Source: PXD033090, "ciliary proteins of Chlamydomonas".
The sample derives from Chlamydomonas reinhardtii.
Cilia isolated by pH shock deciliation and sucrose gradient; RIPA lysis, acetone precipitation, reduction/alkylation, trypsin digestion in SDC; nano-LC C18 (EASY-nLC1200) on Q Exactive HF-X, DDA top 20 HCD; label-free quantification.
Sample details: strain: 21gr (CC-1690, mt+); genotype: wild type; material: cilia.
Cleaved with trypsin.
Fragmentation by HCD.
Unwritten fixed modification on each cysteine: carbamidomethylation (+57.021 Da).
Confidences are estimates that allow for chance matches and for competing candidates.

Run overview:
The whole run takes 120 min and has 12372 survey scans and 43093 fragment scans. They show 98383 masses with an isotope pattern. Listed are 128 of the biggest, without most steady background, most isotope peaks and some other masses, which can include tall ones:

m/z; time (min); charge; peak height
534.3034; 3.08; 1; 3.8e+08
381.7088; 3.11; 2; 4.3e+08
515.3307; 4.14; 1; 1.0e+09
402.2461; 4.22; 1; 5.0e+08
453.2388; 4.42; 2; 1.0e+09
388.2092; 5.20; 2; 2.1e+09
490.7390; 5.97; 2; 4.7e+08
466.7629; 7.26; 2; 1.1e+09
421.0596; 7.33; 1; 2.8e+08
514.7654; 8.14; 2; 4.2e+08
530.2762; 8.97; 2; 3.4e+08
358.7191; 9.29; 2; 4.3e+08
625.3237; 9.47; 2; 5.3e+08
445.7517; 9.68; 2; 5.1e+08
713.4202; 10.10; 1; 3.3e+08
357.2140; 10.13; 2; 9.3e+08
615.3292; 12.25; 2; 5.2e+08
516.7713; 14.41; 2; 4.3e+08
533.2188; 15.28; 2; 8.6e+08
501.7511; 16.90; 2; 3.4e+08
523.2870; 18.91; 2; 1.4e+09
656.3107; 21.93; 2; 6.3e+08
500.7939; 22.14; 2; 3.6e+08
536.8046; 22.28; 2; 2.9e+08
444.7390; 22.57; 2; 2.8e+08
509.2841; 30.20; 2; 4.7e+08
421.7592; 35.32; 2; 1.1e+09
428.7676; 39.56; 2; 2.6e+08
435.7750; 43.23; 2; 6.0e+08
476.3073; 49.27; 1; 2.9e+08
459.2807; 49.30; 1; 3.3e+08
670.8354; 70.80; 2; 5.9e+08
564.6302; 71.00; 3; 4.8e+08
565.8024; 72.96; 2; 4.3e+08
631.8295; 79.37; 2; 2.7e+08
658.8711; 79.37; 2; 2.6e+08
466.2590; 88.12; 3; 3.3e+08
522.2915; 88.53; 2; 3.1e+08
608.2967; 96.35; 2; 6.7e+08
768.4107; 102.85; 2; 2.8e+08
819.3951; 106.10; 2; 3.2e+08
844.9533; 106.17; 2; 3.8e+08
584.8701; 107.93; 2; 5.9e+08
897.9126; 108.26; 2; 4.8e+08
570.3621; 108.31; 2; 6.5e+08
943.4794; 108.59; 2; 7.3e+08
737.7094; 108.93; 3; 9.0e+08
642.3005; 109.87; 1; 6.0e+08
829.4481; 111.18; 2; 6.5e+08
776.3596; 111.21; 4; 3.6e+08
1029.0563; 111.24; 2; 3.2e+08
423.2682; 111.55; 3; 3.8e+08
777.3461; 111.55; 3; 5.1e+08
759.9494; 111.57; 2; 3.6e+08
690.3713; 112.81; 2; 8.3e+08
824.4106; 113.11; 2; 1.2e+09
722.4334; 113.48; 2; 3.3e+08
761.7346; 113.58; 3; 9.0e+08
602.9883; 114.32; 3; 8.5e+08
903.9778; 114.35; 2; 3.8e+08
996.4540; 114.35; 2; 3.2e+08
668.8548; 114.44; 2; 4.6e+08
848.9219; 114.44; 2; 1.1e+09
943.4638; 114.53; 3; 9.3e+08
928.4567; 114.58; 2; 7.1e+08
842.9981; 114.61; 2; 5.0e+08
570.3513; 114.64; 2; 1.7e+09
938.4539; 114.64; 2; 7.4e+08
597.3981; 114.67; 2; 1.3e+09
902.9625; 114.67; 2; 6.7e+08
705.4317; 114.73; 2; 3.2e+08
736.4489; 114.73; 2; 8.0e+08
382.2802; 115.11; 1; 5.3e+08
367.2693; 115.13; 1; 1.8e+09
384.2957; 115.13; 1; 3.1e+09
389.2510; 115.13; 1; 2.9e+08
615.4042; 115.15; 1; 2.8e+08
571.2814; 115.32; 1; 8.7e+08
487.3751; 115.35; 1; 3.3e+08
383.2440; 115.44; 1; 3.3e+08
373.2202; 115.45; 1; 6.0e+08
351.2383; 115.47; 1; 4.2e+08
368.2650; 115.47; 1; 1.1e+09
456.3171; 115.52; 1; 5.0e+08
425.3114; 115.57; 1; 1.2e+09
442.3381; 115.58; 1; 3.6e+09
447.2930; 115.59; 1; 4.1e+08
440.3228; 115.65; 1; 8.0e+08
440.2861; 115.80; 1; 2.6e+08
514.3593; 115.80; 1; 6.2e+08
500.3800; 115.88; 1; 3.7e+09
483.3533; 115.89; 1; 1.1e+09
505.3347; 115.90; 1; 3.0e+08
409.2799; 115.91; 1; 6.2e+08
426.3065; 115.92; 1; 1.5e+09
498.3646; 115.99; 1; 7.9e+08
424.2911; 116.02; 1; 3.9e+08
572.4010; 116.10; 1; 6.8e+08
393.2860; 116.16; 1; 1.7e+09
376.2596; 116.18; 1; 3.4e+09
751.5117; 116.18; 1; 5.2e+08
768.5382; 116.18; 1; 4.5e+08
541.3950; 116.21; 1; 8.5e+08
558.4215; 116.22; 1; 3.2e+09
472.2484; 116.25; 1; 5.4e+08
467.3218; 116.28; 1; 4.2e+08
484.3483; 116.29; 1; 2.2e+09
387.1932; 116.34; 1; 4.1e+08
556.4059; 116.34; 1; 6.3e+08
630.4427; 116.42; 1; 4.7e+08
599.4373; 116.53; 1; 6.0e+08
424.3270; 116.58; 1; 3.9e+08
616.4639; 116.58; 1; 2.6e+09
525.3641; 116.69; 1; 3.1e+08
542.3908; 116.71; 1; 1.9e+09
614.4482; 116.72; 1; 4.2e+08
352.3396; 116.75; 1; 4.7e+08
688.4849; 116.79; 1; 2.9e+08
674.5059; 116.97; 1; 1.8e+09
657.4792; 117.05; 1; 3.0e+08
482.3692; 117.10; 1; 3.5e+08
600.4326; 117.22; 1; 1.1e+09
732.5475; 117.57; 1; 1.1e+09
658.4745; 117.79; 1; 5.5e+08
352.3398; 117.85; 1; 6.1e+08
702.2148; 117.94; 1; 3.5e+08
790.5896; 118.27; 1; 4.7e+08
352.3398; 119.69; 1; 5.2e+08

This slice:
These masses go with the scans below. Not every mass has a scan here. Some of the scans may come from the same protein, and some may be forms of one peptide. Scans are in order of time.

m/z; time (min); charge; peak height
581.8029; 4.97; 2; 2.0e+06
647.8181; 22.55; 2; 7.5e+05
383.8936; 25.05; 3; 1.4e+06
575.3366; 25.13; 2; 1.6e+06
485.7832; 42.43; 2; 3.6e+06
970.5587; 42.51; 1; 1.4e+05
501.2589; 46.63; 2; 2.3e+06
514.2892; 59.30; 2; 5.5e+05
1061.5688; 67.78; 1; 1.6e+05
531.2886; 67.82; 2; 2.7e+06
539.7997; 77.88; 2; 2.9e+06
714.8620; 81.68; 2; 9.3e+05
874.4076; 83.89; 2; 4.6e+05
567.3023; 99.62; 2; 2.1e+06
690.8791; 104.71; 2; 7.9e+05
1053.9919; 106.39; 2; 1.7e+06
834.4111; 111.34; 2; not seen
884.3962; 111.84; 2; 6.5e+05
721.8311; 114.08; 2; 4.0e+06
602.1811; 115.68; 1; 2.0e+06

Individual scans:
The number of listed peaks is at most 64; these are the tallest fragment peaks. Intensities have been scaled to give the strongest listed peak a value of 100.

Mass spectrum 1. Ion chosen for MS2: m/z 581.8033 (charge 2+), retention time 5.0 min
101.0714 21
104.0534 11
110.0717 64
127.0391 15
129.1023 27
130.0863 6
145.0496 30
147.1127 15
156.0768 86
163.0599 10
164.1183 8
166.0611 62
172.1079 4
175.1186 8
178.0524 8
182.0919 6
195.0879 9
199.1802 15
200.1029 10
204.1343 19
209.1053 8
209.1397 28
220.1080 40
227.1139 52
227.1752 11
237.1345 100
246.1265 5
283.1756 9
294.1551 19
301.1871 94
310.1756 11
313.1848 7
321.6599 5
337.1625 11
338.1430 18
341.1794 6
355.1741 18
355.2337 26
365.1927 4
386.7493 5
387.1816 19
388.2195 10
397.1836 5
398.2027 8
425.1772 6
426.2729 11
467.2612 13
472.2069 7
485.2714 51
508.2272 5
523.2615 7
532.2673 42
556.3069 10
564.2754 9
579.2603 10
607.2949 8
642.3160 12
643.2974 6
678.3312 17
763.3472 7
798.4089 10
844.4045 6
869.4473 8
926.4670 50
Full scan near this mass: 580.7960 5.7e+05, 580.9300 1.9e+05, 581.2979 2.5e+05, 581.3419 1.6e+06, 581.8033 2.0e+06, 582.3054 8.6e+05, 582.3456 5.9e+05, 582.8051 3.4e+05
Fragment annotation: y1 = 147.11, y2 = 204.13, y3 = 301.19, y4 = 388.22, y5 = 485.27, y6 = 556.31, y9 = 798.41, y10 = 869.45, y11 = 926.47, y12++ = 532.27, b2 = 237.13, b3 = 294.16, b4 = 365.19, b7 = 607.29, b8 = 678.33, y1-H2O = 129.10, y1-NH3 = 130.09, y3-H2O = 283.18, y5-H2O = 467.26, y12-H2O++ = 523.26, b10-H2O = 844.40, a2 = 209.14, HG internal = 195.09, immonium H = 110.07
Peptide: VHGAGNAAPSPGK
Certainty: 0.99
Next best: none in contention
Protein: RING-type domain-containing protein (CHLRE_16g649150v5, A0A2K3CSP6)

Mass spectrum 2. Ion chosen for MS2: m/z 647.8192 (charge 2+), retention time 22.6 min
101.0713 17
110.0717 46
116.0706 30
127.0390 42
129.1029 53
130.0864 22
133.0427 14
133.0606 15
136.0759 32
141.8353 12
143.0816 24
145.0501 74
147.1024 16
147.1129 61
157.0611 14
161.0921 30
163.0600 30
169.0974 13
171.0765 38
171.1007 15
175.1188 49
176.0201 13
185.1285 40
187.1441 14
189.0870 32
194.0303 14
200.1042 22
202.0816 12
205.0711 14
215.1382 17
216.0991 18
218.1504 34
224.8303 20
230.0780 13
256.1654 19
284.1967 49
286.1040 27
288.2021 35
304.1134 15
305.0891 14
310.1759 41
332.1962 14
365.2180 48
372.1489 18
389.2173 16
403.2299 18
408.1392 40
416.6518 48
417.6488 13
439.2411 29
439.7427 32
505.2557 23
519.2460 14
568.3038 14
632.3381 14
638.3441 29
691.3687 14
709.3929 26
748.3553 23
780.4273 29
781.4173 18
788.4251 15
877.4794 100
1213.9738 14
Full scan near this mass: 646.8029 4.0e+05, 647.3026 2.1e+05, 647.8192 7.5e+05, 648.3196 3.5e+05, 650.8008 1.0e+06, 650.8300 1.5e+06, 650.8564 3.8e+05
Fragment annotation: y1 = 147.11, y2 = 310.18, y5 = 638.34, y6 = 709.39, y7 = 780.43, y8 = 877.48, y8++ = 439.24, b2 = 189.09, b3 = 304.11, y1-H2O = 129.10, y1-NH3 = 130.09, y6-H2O = 691.37, b2-H2O = 171.08, b3-H2O = 286.10, a2 = 161.09, immonium Q = 101.07, immonium Y = 136.08, y8++ 13C = 439.74
Peptide: STDNPAASQIYK
Certainty: 0.99
Next best: none in contention
Protein: NSG7 protein (NSG7, Q65Z19)

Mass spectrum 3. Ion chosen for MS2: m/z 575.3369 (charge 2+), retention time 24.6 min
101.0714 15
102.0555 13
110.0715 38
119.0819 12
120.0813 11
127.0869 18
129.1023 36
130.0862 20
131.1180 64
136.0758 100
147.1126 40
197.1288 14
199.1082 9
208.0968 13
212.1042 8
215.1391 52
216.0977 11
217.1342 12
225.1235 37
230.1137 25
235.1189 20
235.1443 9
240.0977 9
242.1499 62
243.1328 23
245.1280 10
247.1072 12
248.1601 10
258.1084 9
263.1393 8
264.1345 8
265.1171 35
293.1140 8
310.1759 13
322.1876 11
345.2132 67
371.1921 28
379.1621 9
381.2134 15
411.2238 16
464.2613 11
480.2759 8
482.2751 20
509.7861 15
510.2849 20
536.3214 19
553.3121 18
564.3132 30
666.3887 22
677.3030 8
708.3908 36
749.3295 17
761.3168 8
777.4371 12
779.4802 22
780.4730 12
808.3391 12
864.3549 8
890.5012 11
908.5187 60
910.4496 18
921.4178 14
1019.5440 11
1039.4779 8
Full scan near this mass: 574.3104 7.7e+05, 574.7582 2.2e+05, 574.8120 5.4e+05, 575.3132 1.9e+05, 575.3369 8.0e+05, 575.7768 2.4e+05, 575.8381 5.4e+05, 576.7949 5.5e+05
Fragment annotation: y1 = 147.11, y2 = 248.16, y3 = 345.21, y4 = 482.28, y5 = 553.31, y6 = 666.39, y7 = 779.48, y8 = 908.52, b2 = 242.15, b3 = 371.19, y1-H2O = 129.10, y1-NH3 = 130.09, y4-H2O = 464.26, y8-H2O = 890.50, y9-NH3 = 1019.54, y9-H2O++ = 509.79, y9-NH3++ = 510.28, b2-NH3 = 225.12, LAH internal = 322.19, immonium Q = 101.07, immonium E = 102.06, immonium H = 110.07
Peptide: LQELLAHPTK
Certainty: 0.99
Next best: none in contention
Protein: Nephrocystin 3-like N-terminal domain-containing protein (CHLRE_01g039500v5, A0A2K3E799)

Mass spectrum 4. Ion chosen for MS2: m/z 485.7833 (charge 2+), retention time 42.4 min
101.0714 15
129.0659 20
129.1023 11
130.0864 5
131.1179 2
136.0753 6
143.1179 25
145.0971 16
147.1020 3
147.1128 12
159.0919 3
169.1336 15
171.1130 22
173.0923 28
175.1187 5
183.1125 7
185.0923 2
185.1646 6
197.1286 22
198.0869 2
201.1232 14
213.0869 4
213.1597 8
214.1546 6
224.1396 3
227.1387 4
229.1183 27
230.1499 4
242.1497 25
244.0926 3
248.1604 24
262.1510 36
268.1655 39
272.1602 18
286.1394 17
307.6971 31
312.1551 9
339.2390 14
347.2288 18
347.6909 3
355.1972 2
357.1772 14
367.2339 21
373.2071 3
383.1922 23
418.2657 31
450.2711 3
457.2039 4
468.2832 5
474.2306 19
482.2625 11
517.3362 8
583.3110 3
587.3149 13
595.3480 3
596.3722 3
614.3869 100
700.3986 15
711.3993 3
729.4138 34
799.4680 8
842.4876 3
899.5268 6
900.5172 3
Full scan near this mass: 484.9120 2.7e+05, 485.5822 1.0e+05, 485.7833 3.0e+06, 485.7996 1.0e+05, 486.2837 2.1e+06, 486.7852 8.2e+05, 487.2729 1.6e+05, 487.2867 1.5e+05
Fragment annotation: y1 = 147.11, y2 = 248.16, y3 = 347.23, y4 = 418.27, y5 = 517.34, y6 = 614.39, y6++ = 307.70, y7 = 729.41, y9 = 899.53, b2 = 129.07, b3 = 242.15, b4 = 357.18, y1-H2O = 129.10, y1-NH3 = 130.09, y2-H2O = 230.15, y6-H2O = 596.37, y7-H2O = 711.40, b3-H2O = 224.14, a2 = 101.07, a3 = 214.15, GL-CO internal = 143.12, PV-CO internal = 169.13, GL internal = 171.11, VT-H2O internal = 183.11, DP-CO internal = 185.09, PV internal = 197.13, VT internal = 201.12, DP internal = 213.09, LD internal = 229.12, PVA internal = 268.17, GLD internal = 286.14, DPV internal = 312.16, PVAV internal = 367.23, GLDP internal = 383.19, PVAVT internal = 468.28
Peptide: AGLDPVAVTK
Certainty: 0.99
Next best: none in contention
Protein: Nephrocystin 3-like N-terminal domain-containing protein (CHLRE_01g039500v5, A0A2K3E799)
Likely also present: TAVLLPDSR, charge 2, m/z 486.28; its peaks: b2 = 173.09, y1 = 175.12, y2 = 262.15, b3 = 272.16, y4 = 474.23, y5 = 587.31, y6 = 700.40, y7 = 799.47

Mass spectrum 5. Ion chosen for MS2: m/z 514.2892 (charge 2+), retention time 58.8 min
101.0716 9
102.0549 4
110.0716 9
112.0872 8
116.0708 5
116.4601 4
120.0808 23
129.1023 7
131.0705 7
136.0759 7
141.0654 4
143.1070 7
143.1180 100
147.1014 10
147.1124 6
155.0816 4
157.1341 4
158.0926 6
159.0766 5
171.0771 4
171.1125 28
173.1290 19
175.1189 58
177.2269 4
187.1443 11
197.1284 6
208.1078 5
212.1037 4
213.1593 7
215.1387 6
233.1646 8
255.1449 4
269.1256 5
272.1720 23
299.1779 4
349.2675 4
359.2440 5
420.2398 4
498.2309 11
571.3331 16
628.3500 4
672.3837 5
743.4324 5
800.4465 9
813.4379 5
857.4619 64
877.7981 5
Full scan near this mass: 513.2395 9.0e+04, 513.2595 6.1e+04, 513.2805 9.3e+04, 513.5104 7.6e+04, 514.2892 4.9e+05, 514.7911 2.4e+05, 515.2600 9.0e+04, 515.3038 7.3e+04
Fragment annotation: y1 = 175.12, y4 = 571.33, y5 = 672.38, y7 = 800.45, y8 = 857.46, b2 = 171.11, y1-NH3 = 158.09, a2 = 143.12, immonium R-NH3 = 112.09
Peptide: AVGGATPLWR
Certainty: 0.99
Next best: none in contention
Protein: NSG7 protein (NSG7, Q65Z19)

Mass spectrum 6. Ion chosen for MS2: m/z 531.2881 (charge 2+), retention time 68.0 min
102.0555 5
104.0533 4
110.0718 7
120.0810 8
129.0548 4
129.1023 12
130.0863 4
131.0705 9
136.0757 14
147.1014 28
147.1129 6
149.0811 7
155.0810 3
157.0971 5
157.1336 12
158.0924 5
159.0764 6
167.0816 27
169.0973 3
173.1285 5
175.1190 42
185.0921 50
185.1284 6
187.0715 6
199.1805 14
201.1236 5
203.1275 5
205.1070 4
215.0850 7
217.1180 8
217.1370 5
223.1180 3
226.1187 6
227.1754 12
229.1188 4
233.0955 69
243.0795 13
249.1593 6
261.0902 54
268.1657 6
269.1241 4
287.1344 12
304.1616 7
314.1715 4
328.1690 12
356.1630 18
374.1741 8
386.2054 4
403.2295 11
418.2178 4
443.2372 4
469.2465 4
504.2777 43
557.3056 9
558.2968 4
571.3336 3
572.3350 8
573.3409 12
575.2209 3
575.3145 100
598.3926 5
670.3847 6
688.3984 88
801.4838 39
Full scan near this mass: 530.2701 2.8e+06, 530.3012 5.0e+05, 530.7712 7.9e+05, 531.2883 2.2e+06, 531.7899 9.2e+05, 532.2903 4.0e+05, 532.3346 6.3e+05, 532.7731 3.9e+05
Fragment annotation: y1 = 175.12, y2 = 304.16, y3 = 403.23, y4 = 504.28, y5 = 575.31, y6 = 688.40, y7 = 801.48, b2 = 261.09, b3 = 374.17, b5 = 558.30, y1-NH3 = 158.09, y2-NH3 = 287.13, y3-NH3 = 386.21, y5-H2O = 557.31, y6-H2O = 670.38, b2-H2O = 243.08, b3-H2O = 356.16, b4-H2O = 469.25, a1 = 102.06, a2 = 233.10, LA-CO internal = 157.13, TV-CO internal = 173.13, LA internal = 185.13, IL-CO internal = 199.18, TV internal = 201.12, IL internal = 227.18, VE internal = 229.12, immonium M = 104.05
Peptide: EMILATVER
Certainty: 0.99
Next best: none in contention
Protein: Nephrocystin 3-like N-terminal domain-containing protein (CHLRE_01g039500v5, A0A2K3E799)

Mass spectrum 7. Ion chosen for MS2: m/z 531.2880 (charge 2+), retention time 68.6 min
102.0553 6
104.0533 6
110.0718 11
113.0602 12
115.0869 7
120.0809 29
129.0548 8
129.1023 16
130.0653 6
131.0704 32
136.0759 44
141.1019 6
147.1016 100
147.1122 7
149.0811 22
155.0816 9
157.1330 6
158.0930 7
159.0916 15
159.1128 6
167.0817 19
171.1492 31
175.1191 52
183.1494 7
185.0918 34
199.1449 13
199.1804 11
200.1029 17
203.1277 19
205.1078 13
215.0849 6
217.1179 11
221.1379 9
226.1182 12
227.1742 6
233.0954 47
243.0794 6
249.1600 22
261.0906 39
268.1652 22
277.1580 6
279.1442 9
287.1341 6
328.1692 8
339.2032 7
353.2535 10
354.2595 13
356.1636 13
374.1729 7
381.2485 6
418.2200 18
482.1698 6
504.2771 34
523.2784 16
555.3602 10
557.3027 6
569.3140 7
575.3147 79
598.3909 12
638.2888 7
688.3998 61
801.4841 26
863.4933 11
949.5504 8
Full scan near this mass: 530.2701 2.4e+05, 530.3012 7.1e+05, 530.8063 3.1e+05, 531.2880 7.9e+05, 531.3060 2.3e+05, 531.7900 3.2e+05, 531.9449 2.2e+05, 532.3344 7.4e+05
Same precursor as scan 6. Recurring here: that scan's b2, b3, y1, y4, y5, y6 and y7.
Fragment annotation: y1 = 175.12, y4 = 504.28, y5 = 575.31, y6 = 688.40, y7 = 801.48, b2 = 261.09, b3 = 374.17, y1-NH3 = 158.09, y2-NH3 = 287.13, y5-H2O = 557.30, b2-H2O = 243.08, b3-H2O = 356.16, a1 = 102.06, a2 = 233.10, immonium M = 104.05
Peptide: EMILATVER
Certainty: 0.99
Next best: none in contention
Protein: Nephrocystin 3-like N-terminal domain-containing protein (CHLRE_01g039500v5, A0A2K3E799)

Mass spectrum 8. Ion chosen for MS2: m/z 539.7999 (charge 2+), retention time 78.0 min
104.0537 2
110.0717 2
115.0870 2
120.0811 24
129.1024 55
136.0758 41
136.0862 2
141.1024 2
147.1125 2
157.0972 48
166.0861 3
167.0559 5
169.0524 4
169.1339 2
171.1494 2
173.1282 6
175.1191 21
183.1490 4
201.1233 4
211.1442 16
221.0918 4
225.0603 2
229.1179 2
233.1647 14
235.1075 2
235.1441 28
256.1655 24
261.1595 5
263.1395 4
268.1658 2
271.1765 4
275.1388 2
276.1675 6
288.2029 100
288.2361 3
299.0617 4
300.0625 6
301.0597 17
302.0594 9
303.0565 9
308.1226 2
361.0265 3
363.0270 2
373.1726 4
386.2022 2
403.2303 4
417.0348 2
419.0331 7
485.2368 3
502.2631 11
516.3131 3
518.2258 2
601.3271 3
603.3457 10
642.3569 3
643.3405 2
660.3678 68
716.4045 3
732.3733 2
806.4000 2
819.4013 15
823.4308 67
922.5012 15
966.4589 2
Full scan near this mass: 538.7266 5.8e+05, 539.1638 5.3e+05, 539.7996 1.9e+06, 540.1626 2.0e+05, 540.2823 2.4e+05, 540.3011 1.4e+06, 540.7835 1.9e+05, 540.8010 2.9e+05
Fragment annotation: y1 = 175.12, y2 = 288.20, y3 = 403.23, y4 = 516.31, y5 = 603.35, y6 = 660.37, y7 = 823.43, y8 = 922.50, b2 = 157.10, b3 = 256.17, y2-NH3 = 271.18, y3-NH3 = 386.20, y6-H2O = 642.36, y6-NH3 = 643.34, y7-NH3 = 806.40, a2 = 129.10, SL-CO internal = 173.13, SL internal = 201.12, YG internal = 221.09, LD internal = 229.12, VY-CO internal = 235.14, VY internal = 263.14, YGS internal = 308.12, GSLD internal = 373.17, immonium Y = 136.08
Peptide: GVVYGSLDIR
Certainty: 0.99
Next best: none in contention
Protein: Nephrocystin 3-like N-terminal domain-containing protein (CHLRE_01g039500v5, A0A2K3E799)
Likely also present: LFSMVPETR, charge 2, m/z 540.28; its peaks: b2 = 261.16, y2 = 276.17, y4 = 502.26, y5 = 601.33, y6 = 732.37, y7 = 819.40

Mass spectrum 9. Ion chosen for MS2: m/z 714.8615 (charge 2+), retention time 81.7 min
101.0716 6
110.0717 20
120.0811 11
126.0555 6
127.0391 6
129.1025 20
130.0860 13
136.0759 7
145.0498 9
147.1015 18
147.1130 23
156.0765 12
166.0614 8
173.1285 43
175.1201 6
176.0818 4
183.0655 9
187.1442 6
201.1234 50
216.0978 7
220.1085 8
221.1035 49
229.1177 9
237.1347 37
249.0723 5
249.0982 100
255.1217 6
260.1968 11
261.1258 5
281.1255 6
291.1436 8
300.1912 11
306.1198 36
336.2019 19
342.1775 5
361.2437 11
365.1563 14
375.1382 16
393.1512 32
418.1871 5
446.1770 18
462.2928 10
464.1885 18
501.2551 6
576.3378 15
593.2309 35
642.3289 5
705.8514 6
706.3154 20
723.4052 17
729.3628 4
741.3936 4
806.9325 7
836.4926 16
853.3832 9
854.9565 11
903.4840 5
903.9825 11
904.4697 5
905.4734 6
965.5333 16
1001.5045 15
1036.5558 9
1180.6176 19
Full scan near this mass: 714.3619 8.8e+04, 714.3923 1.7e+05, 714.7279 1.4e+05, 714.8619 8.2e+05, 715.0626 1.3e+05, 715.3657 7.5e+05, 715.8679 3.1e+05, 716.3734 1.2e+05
Fragment annotation: y1 = 147.11, y2 = 260.20, y3 = 361.24, y4 = 462.29, y5 = 576.34, y6 = 723.41, y7 = 836.49, y8 = 965.53, y11 = 1180.62, b2 = 249.10, b3 = 306.12, b4 = 393.15, b5 = 464.19, b6 = 593.23, b7 = 706.32, b8 = 853.38, y1-H2O = 129.10, y1-NH3 = 130.09, b4-H2O = 375.14, b5-H2O = 446.18, b8-H2O++ = 418.19, a2 = 221.10, a4 = 365.16, parent-H2O++ = 705.85, NT internal = 216.10, immonium Q = 101.07, immonium H = 110.07, immonium F = 120.08
Peptide: (-17.03)-QHGSAELFNTTLK
Certainty: 0.99
Next best: none in contention
Protein: Nephrocystin 3-like N-terminal domain-containing protein (CHLRE_01g039500v5, A0A2K3E799)

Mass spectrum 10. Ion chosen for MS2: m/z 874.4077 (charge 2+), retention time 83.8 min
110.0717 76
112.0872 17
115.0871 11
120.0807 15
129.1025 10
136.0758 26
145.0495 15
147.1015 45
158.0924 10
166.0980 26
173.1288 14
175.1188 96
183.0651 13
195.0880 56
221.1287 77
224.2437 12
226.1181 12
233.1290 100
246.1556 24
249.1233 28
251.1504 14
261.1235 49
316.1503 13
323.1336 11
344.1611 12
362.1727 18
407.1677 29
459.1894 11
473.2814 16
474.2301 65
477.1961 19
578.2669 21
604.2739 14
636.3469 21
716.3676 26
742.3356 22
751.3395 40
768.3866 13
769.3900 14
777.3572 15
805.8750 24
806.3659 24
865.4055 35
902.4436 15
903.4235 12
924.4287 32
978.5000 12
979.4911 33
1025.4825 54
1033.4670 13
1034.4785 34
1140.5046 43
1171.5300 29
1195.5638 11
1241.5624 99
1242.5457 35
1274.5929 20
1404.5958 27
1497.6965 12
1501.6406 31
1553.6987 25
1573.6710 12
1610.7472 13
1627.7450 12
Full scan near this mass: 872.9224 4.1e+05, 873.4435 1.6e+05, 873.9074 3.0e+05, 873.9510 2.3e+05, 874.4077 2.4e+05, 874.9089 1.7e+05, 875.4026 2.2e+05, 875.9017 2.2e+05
Fragment annotation: y1 = 175.12, y4 = 474.23, y6 = 716.37, y7 = 902.44, y8 = 1033.47, b2 = 195.09, b4 = 407.17, y1-NH3 = 158.09, immonium H = 110.07, immonium R-NH3 = 112.09, y8 13C = 1034.48
Peptide: HGPDGLHMWLEPSDR with an M+1 precursor
Certainty: 0.99
Next best: none in contention
Protein: Nephrocystin 3-like N-terminal domain-containing protein (CHLRE_01g039500v5, A0A2K3E799)

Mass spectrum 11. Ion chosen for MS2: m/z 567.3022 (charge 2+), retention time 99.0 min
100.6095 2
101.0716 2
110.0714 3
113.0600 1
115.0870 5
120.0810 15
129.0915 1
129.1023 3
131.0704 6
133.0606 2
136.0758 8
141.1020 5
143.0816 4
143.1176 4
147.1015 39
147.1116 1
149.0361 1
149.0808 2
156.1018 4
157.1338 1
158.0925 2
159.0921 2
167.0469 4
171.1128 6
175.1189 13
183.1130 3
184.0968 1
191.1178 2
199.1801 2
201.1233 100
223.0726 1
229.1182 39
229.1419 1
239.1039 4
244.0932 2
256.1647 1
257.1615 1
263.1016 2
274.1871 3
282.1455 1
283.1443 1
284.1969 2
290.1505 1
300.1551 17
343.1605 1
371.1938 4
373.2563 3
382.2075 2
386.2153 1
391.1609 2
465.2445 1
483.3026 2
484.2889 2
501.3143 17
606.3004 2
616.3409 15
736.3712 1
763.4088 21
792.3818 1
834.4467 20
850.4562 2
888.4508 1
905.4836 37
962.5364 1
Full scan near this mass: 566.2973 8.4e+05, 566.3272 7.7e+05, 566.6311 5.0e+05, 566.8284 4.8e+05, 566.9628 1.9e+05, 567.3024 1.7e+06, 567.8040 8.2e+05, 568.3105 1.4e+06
Fragment annotation: y1 = 175.12, y2 = 274.19, y3 = 373.26, y4 = 501.31, y5 = 616.34, y6 = 763.41, y6++ = 382.21, y7 = 834.45, y8 = 905.48, b2 = 229.12, b3 = 300.16, b4 = 371.19, y1-NH3 = 158.09, y2-NH3 = 257.16, y4-H2O = 483.30, y4-NH3 = 484.29, y8-NH3 = 888.45, b3-H2O = 282.15, a2 = 201.12, AA-CO internal = 115.09, AA internal = 143.08, DQ internal = 244.09, IAA internal = 256.16, FD internal = 263.10, AAF internal = 290.15, DQV internal = 343.16, FDQ internal = 391.16, immonium Q = 101.07, immonium F = 120.08
Peptide: DIAAFDQVVR
Certainty: 0.99
Next best: none in contention
Protein: Nephrocystin 3-like N-terminal domain-containing protein (CHLRE_01g039500v5, A0A2K3E799)

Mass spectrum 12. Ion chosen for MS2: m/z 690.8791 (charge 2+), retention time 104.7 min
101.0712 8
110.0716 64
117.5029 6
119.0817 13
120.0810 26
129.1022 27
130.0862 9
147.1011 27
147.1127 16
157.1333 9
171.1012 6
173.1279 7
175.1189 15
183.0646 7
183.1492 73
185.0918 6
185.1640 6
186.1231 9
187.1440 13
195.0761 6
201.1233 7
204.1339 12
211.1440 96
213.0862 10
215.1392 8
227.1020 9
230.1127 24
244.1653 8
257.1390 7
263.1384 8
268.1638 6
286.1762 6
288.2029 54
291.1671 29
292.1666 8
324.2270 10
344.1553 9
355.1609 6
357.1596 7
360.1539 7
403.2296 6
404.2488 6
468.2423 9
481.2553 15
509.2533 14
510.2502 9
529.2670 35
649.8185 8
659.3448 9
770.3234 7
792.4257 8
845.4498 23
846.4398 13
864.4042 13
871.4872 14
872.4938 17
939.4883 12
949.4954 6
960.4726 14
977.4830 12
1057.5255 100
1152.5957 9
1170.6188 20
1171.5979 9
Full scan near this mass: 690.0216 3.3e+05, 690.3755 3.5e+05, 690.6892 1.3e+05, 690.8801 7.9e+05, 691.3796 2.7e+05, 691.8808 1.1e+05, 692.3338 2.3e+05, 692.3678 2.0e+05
Fragment annotation: y1 = 175.12, y2 = 288.20, y3 = 403.23, y5 = 659.34, y7 = 845.45, y8 = 960.47, y9 = 1057.53, y9++ = 529.27, y10 = 1170.62, b2 = 211.14, b3 = 324.23, y10-H2O = 1152.60, a2 = 183.15, PD-CO internal = 185.09, PD internal = 213.09, immonium Q = 101.07
Peptide: LPLPDSVQQDLR
Certainty: 0.99
Next best: none in contention
Protein: NSG7 protein (NSG7, Q65Z19)

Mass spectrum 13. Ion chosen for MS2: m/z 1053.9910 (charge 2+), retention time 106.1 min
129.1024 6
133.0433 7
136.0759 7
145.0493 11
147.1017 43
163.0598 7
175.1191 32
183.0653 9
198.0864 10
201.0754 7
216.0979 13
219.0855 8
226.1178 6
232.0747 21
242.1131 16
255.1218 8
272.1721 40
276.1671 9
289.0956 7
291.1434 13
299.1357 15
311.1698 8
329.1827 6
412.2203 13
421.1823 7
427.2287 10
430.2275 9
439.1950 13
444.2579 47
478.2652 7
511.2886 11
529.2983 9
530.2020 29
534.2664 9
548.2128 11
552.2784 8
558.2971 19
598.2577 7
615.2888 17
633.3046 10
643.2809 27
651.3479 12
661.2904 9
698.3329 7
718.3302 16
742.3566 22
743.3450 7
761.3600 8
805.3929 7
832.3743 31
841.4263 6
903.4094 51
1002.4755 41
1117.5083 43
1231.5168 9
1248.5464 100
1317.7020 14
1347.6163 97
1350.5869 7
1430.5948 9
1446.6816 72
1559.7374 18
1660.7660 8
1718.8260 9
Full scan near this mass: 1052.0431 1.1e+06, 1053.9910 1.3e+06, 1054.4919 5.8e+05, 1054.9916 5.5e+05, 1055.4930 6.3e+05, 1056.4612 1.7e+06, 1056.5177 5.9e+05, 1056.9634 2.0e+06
Fragment annotation: y1 = 175.12, y2 = 276.17, y4 = 444.26, y5 = 558.30, y6 = 718.33, y7 = 832.37, y8 = 903.41, y9 = 1002.48, y10 = 1117.51, y11 = 1248.55, y12 = 1347.62, y13 = 1446.68, b2 = 232.07, b6 = 548.21, b7 = 661.29, y4-NH3 = 427.23, y11-NH3 = 1231.52, b6-H2O = 530.20, b7-H2O = 643.28, b8-H2O = 742.36, b9-H2O = 841.43, a7 = 633.30, TGG-H2O internal = 198.09, TGG internal = 216.10, GGTI internal = 329.18, immonium C(cam) = 133.04
Peptide: ACTGGTIVVMDVANCNPATR
Certainty: 0.99
Next best: none in contention
Protein: Nephrocystin 3-like N-terminal domain-containing protein (CHLRE_01g039500v5, A0A2K3E799)

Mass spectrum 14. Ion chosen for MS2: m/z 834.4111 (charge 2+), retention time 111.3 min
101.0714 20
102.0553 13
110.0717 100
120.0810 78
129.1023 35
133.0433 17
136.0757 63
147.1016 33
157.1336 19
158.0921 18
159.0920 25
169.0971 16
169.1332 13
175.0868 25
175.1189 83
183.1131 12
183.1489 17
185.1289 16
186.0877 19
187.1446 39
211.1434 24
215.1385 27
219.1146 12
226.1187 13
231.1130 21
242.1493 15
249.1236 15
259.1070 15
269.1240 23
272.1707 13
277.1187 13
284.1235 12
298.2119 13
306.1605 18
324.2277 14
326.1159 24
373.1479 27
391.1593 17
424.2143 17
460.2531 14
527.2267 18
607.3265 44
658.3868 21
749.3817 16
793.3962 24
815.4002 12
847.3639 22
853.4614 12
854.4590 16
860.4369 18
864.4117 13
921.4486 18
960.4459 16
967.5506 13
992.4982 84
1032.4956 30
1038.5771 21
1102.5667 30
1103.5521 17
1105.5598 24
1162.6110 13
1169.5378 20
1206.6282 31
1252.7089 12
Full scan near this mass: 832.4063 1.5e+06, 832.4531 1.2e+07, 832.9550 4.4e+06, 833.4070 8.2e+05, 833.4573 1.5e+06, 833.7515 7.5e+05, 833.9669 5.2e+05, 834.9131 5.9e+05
Fragment annotation: y1 = 175.12, y5 = 607.33, y6 = 793.40, y7 = 921.45, y8 = 992.50, y9 = 1105.56, y10 = 1206.63, b2 = 277.12, b3 = 391.16, y1-NH3 = 158.09, b2-H2O = 259.11, b3-H2O = 373.15, a1 = 102.06, a2 = 249.12, immonium Q = 101.07, immonium F = 120.08, immonium Y = 136.08, immonium W = 159.09
Peptide: EFNATIAQWPTYAR
Certainty: 0.99
Next best: none in contention
Protein: RING-type domain-containing protein (CHLRE_16g649150v5, A0A2K3CSP6)

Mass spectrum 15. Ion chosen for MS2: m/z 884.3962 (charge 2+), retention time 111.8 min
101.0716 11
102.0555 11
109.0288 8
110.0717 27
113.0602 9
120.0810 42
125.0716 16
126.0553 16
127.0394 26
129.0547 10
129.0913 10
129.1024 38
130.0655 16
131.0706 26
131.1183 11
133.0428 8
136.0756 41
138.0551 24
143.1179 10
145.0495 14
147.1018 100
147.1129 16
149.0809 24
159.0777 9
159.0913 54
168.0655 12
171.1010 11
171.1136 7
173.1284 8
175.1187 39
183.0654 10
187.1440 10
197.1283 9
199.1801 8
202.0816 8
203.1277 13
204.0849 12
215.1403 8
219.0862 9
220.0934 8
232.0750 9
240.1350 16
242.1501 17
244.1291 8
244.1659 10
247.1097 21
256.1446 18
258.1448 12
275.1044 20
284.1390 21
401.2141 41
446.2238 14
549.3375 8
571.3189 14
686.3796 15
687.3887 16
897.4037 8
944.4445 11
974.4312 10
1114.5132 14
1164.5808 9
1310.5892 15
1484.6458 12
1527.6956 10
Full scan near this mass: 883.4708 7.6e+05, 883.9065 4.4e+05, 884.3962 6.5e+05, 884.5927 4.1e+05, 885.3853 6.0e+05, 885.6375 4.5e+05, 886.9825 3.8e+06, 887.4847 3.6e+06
Fragment annotation: y1 = 147.11, y1-H2O = 129.10, a2 = 101.07, immonium E = 102.06, immonium H = 110.07, immonium F = 120.08, immonium Y = 136.08
Peptide: AGADINFMNEYQEHK with an M+1 precursor
Certainty: 0.40
Next best: none in contention
Protein: NSG7 protein (NSG7, Q65Z19), if the peptide is right

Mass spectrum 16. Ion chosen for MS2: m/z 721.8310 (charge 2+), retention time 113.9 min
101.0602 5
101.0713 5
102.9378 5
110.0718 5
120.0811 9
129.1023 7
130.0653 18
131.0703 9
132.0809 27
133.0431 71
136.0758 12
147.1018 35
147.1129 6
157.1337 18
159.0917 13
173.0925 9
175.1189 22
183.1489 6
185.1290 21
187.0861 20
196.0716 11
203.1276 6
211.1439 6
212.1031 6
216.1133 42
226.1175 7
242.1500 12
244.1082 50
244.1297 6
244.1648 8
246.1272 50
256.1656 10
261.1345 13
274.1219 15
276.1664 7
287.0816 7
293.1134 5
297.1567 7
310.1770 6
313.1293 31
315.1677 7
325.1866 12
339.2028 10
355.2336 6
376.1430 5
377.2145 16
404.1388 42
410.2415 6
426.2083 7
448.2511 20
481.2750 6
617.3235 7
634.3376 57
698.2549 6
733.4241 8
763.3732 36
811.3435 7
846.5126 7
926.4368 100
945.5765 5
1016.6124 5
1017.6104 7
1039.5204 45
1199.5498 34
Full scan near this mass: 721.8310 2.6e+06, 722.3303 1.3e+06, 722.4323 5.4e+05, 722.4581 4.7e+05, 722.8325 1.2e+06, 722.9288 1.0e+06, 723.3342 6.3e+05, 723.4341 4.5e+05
Fragment annotation: y1 = 175.12, y2 = 276.17, y3 = 377.21, y4 = 448.25, y6 = 763.37, y7 = 926.44, y8 = 1039.52, y9 = 1199.55, b2 = 244.11, b3 = 404.14, a2 = 216.11, a3 = 376.14, AT internal = 173.09, CI-CO internal = 246.13, CI internal = 274.12, YE internal = 293.11, immonium C(cam) = 133.04, immonium Y = 136.08, immonium W = 159.09
Peptide: GWCIYEWATTR
Certainty: 0.99
Next best: none in contention
Protein: Nephrocystin 3-like N-terminal domain-containing protein (CHLRE_01g039500v5, A0A2K3E799)
Likely also present: ALATAAVIVPNLYK, charge 2, m/z 722.43; its peaks: y1 = 147.11, b2 = 185.13, b3 = 256.17, y2 = 310.18, y6 = 733.42, y7 = 846.51, y8 = 945.58, y9 = 1016.61

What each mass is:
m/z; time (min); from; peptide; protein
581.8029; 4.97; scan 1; VHGAGNAAPSPGK; RING-type domain-containing protein (A0A2K3CSP6)
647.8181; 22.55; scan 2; STDNPAASQIYK; NSG7
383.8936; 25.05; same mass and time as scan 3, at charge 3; LQELLAHPTK; Nephrocystin 3-like N-terminal domain-containing protein (A0A2K3E799)
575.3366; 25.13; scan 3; LQELLAHPTK; Nephrocystin 3-like N-terminal domain-containing protein (A0A2K3E799)
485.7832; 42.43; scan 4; AGLDPVAVTK; Nephrocystin 3-like N-terminal domain-containing protein (A0A2K3E799)
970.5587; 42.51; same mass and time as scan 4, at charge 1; AGLDPVAVTK; Nephrocystin 3-like N-terminal domain-containing protein (A0A2K3E799)
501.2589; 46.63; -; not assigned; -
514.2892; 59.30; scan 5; AVGGATPLWR; NSG7
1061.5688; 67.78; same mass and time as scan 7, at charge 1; EMILATVER; Nephrocystin 3-like N-terminal domain-containing protein (A0A2K3E799)
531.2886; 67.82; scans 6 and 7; EMILATVER; Nephrocystin 3-like N-terminal domain-containing protein (A0A2K3E799)
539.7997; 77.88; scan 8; GVVYGSLDIR; Nephrocystin 3-like N-terminal domain-containing protein (A0A2K3E799)
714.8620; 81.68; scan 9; (-17.03)-QHGSAELFNTTLK; Nephrocystin 3-like N-terminal domain-containing protein (A0A2K3E799)
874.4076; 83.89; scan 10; HGPDGLHMWLEPSDR with an M+1 precursor; Nephrocystin 3-like N-terminal domain-containing protein (A0A2K3E799)
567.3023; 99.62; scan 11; DIAAFDQVVR; Nephrocystin 3-like N-terminal domain-containing protein (A0A2K3E799)
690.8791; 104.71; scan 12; LPLPDSVQQDLR; NSG7
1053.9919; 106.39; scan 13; ACTGGTIVVMDVANCNPATR; Nephrocystin 3-like N-terminal domain-containing protein (A0A2K3E799)
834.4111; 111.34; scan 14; EFNATIAQWPTYAR; RING-type domain-containing protein (A0A2K3CSP6)
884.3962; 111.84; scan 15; AGADINFMNEYQEHK with an M+1 precursor (only a guess); NSG7, if the peptide is right
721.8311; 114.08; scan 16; GWCIYEWATTR; Nephrocystin 3-like N-terminal domain-containing protein (A0A2K3E799)
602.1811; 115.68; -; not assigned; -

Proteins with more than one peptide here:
- Scans 1 and 14: 2 peptides of RING-type domain-containing protein (CHLRE_16g649150v5, A0A2K3CSP6). These scans cover residues 50-63 and 254-266 of its 649 residues.
- Scans 2, 5 and 12: 3 peptides of NSG7 protein (NSG7, Q65Z19). These scans cover residues 384-395, 529-540 and 605-614 of its 770 residues. Scan 15 may belong here too.
- Scans 3, 4, 6, 7, 8, 9, 10, 11, 13 and 16: 9 peptides of Nephrocystin 3-like N-terminal domain-containing protein (CHLRE_01g039500v5, A0A2K3E799). These scans cover residues 28-37, 53-62, 176-216, 219-243 and 254-275 of its 1481 residues.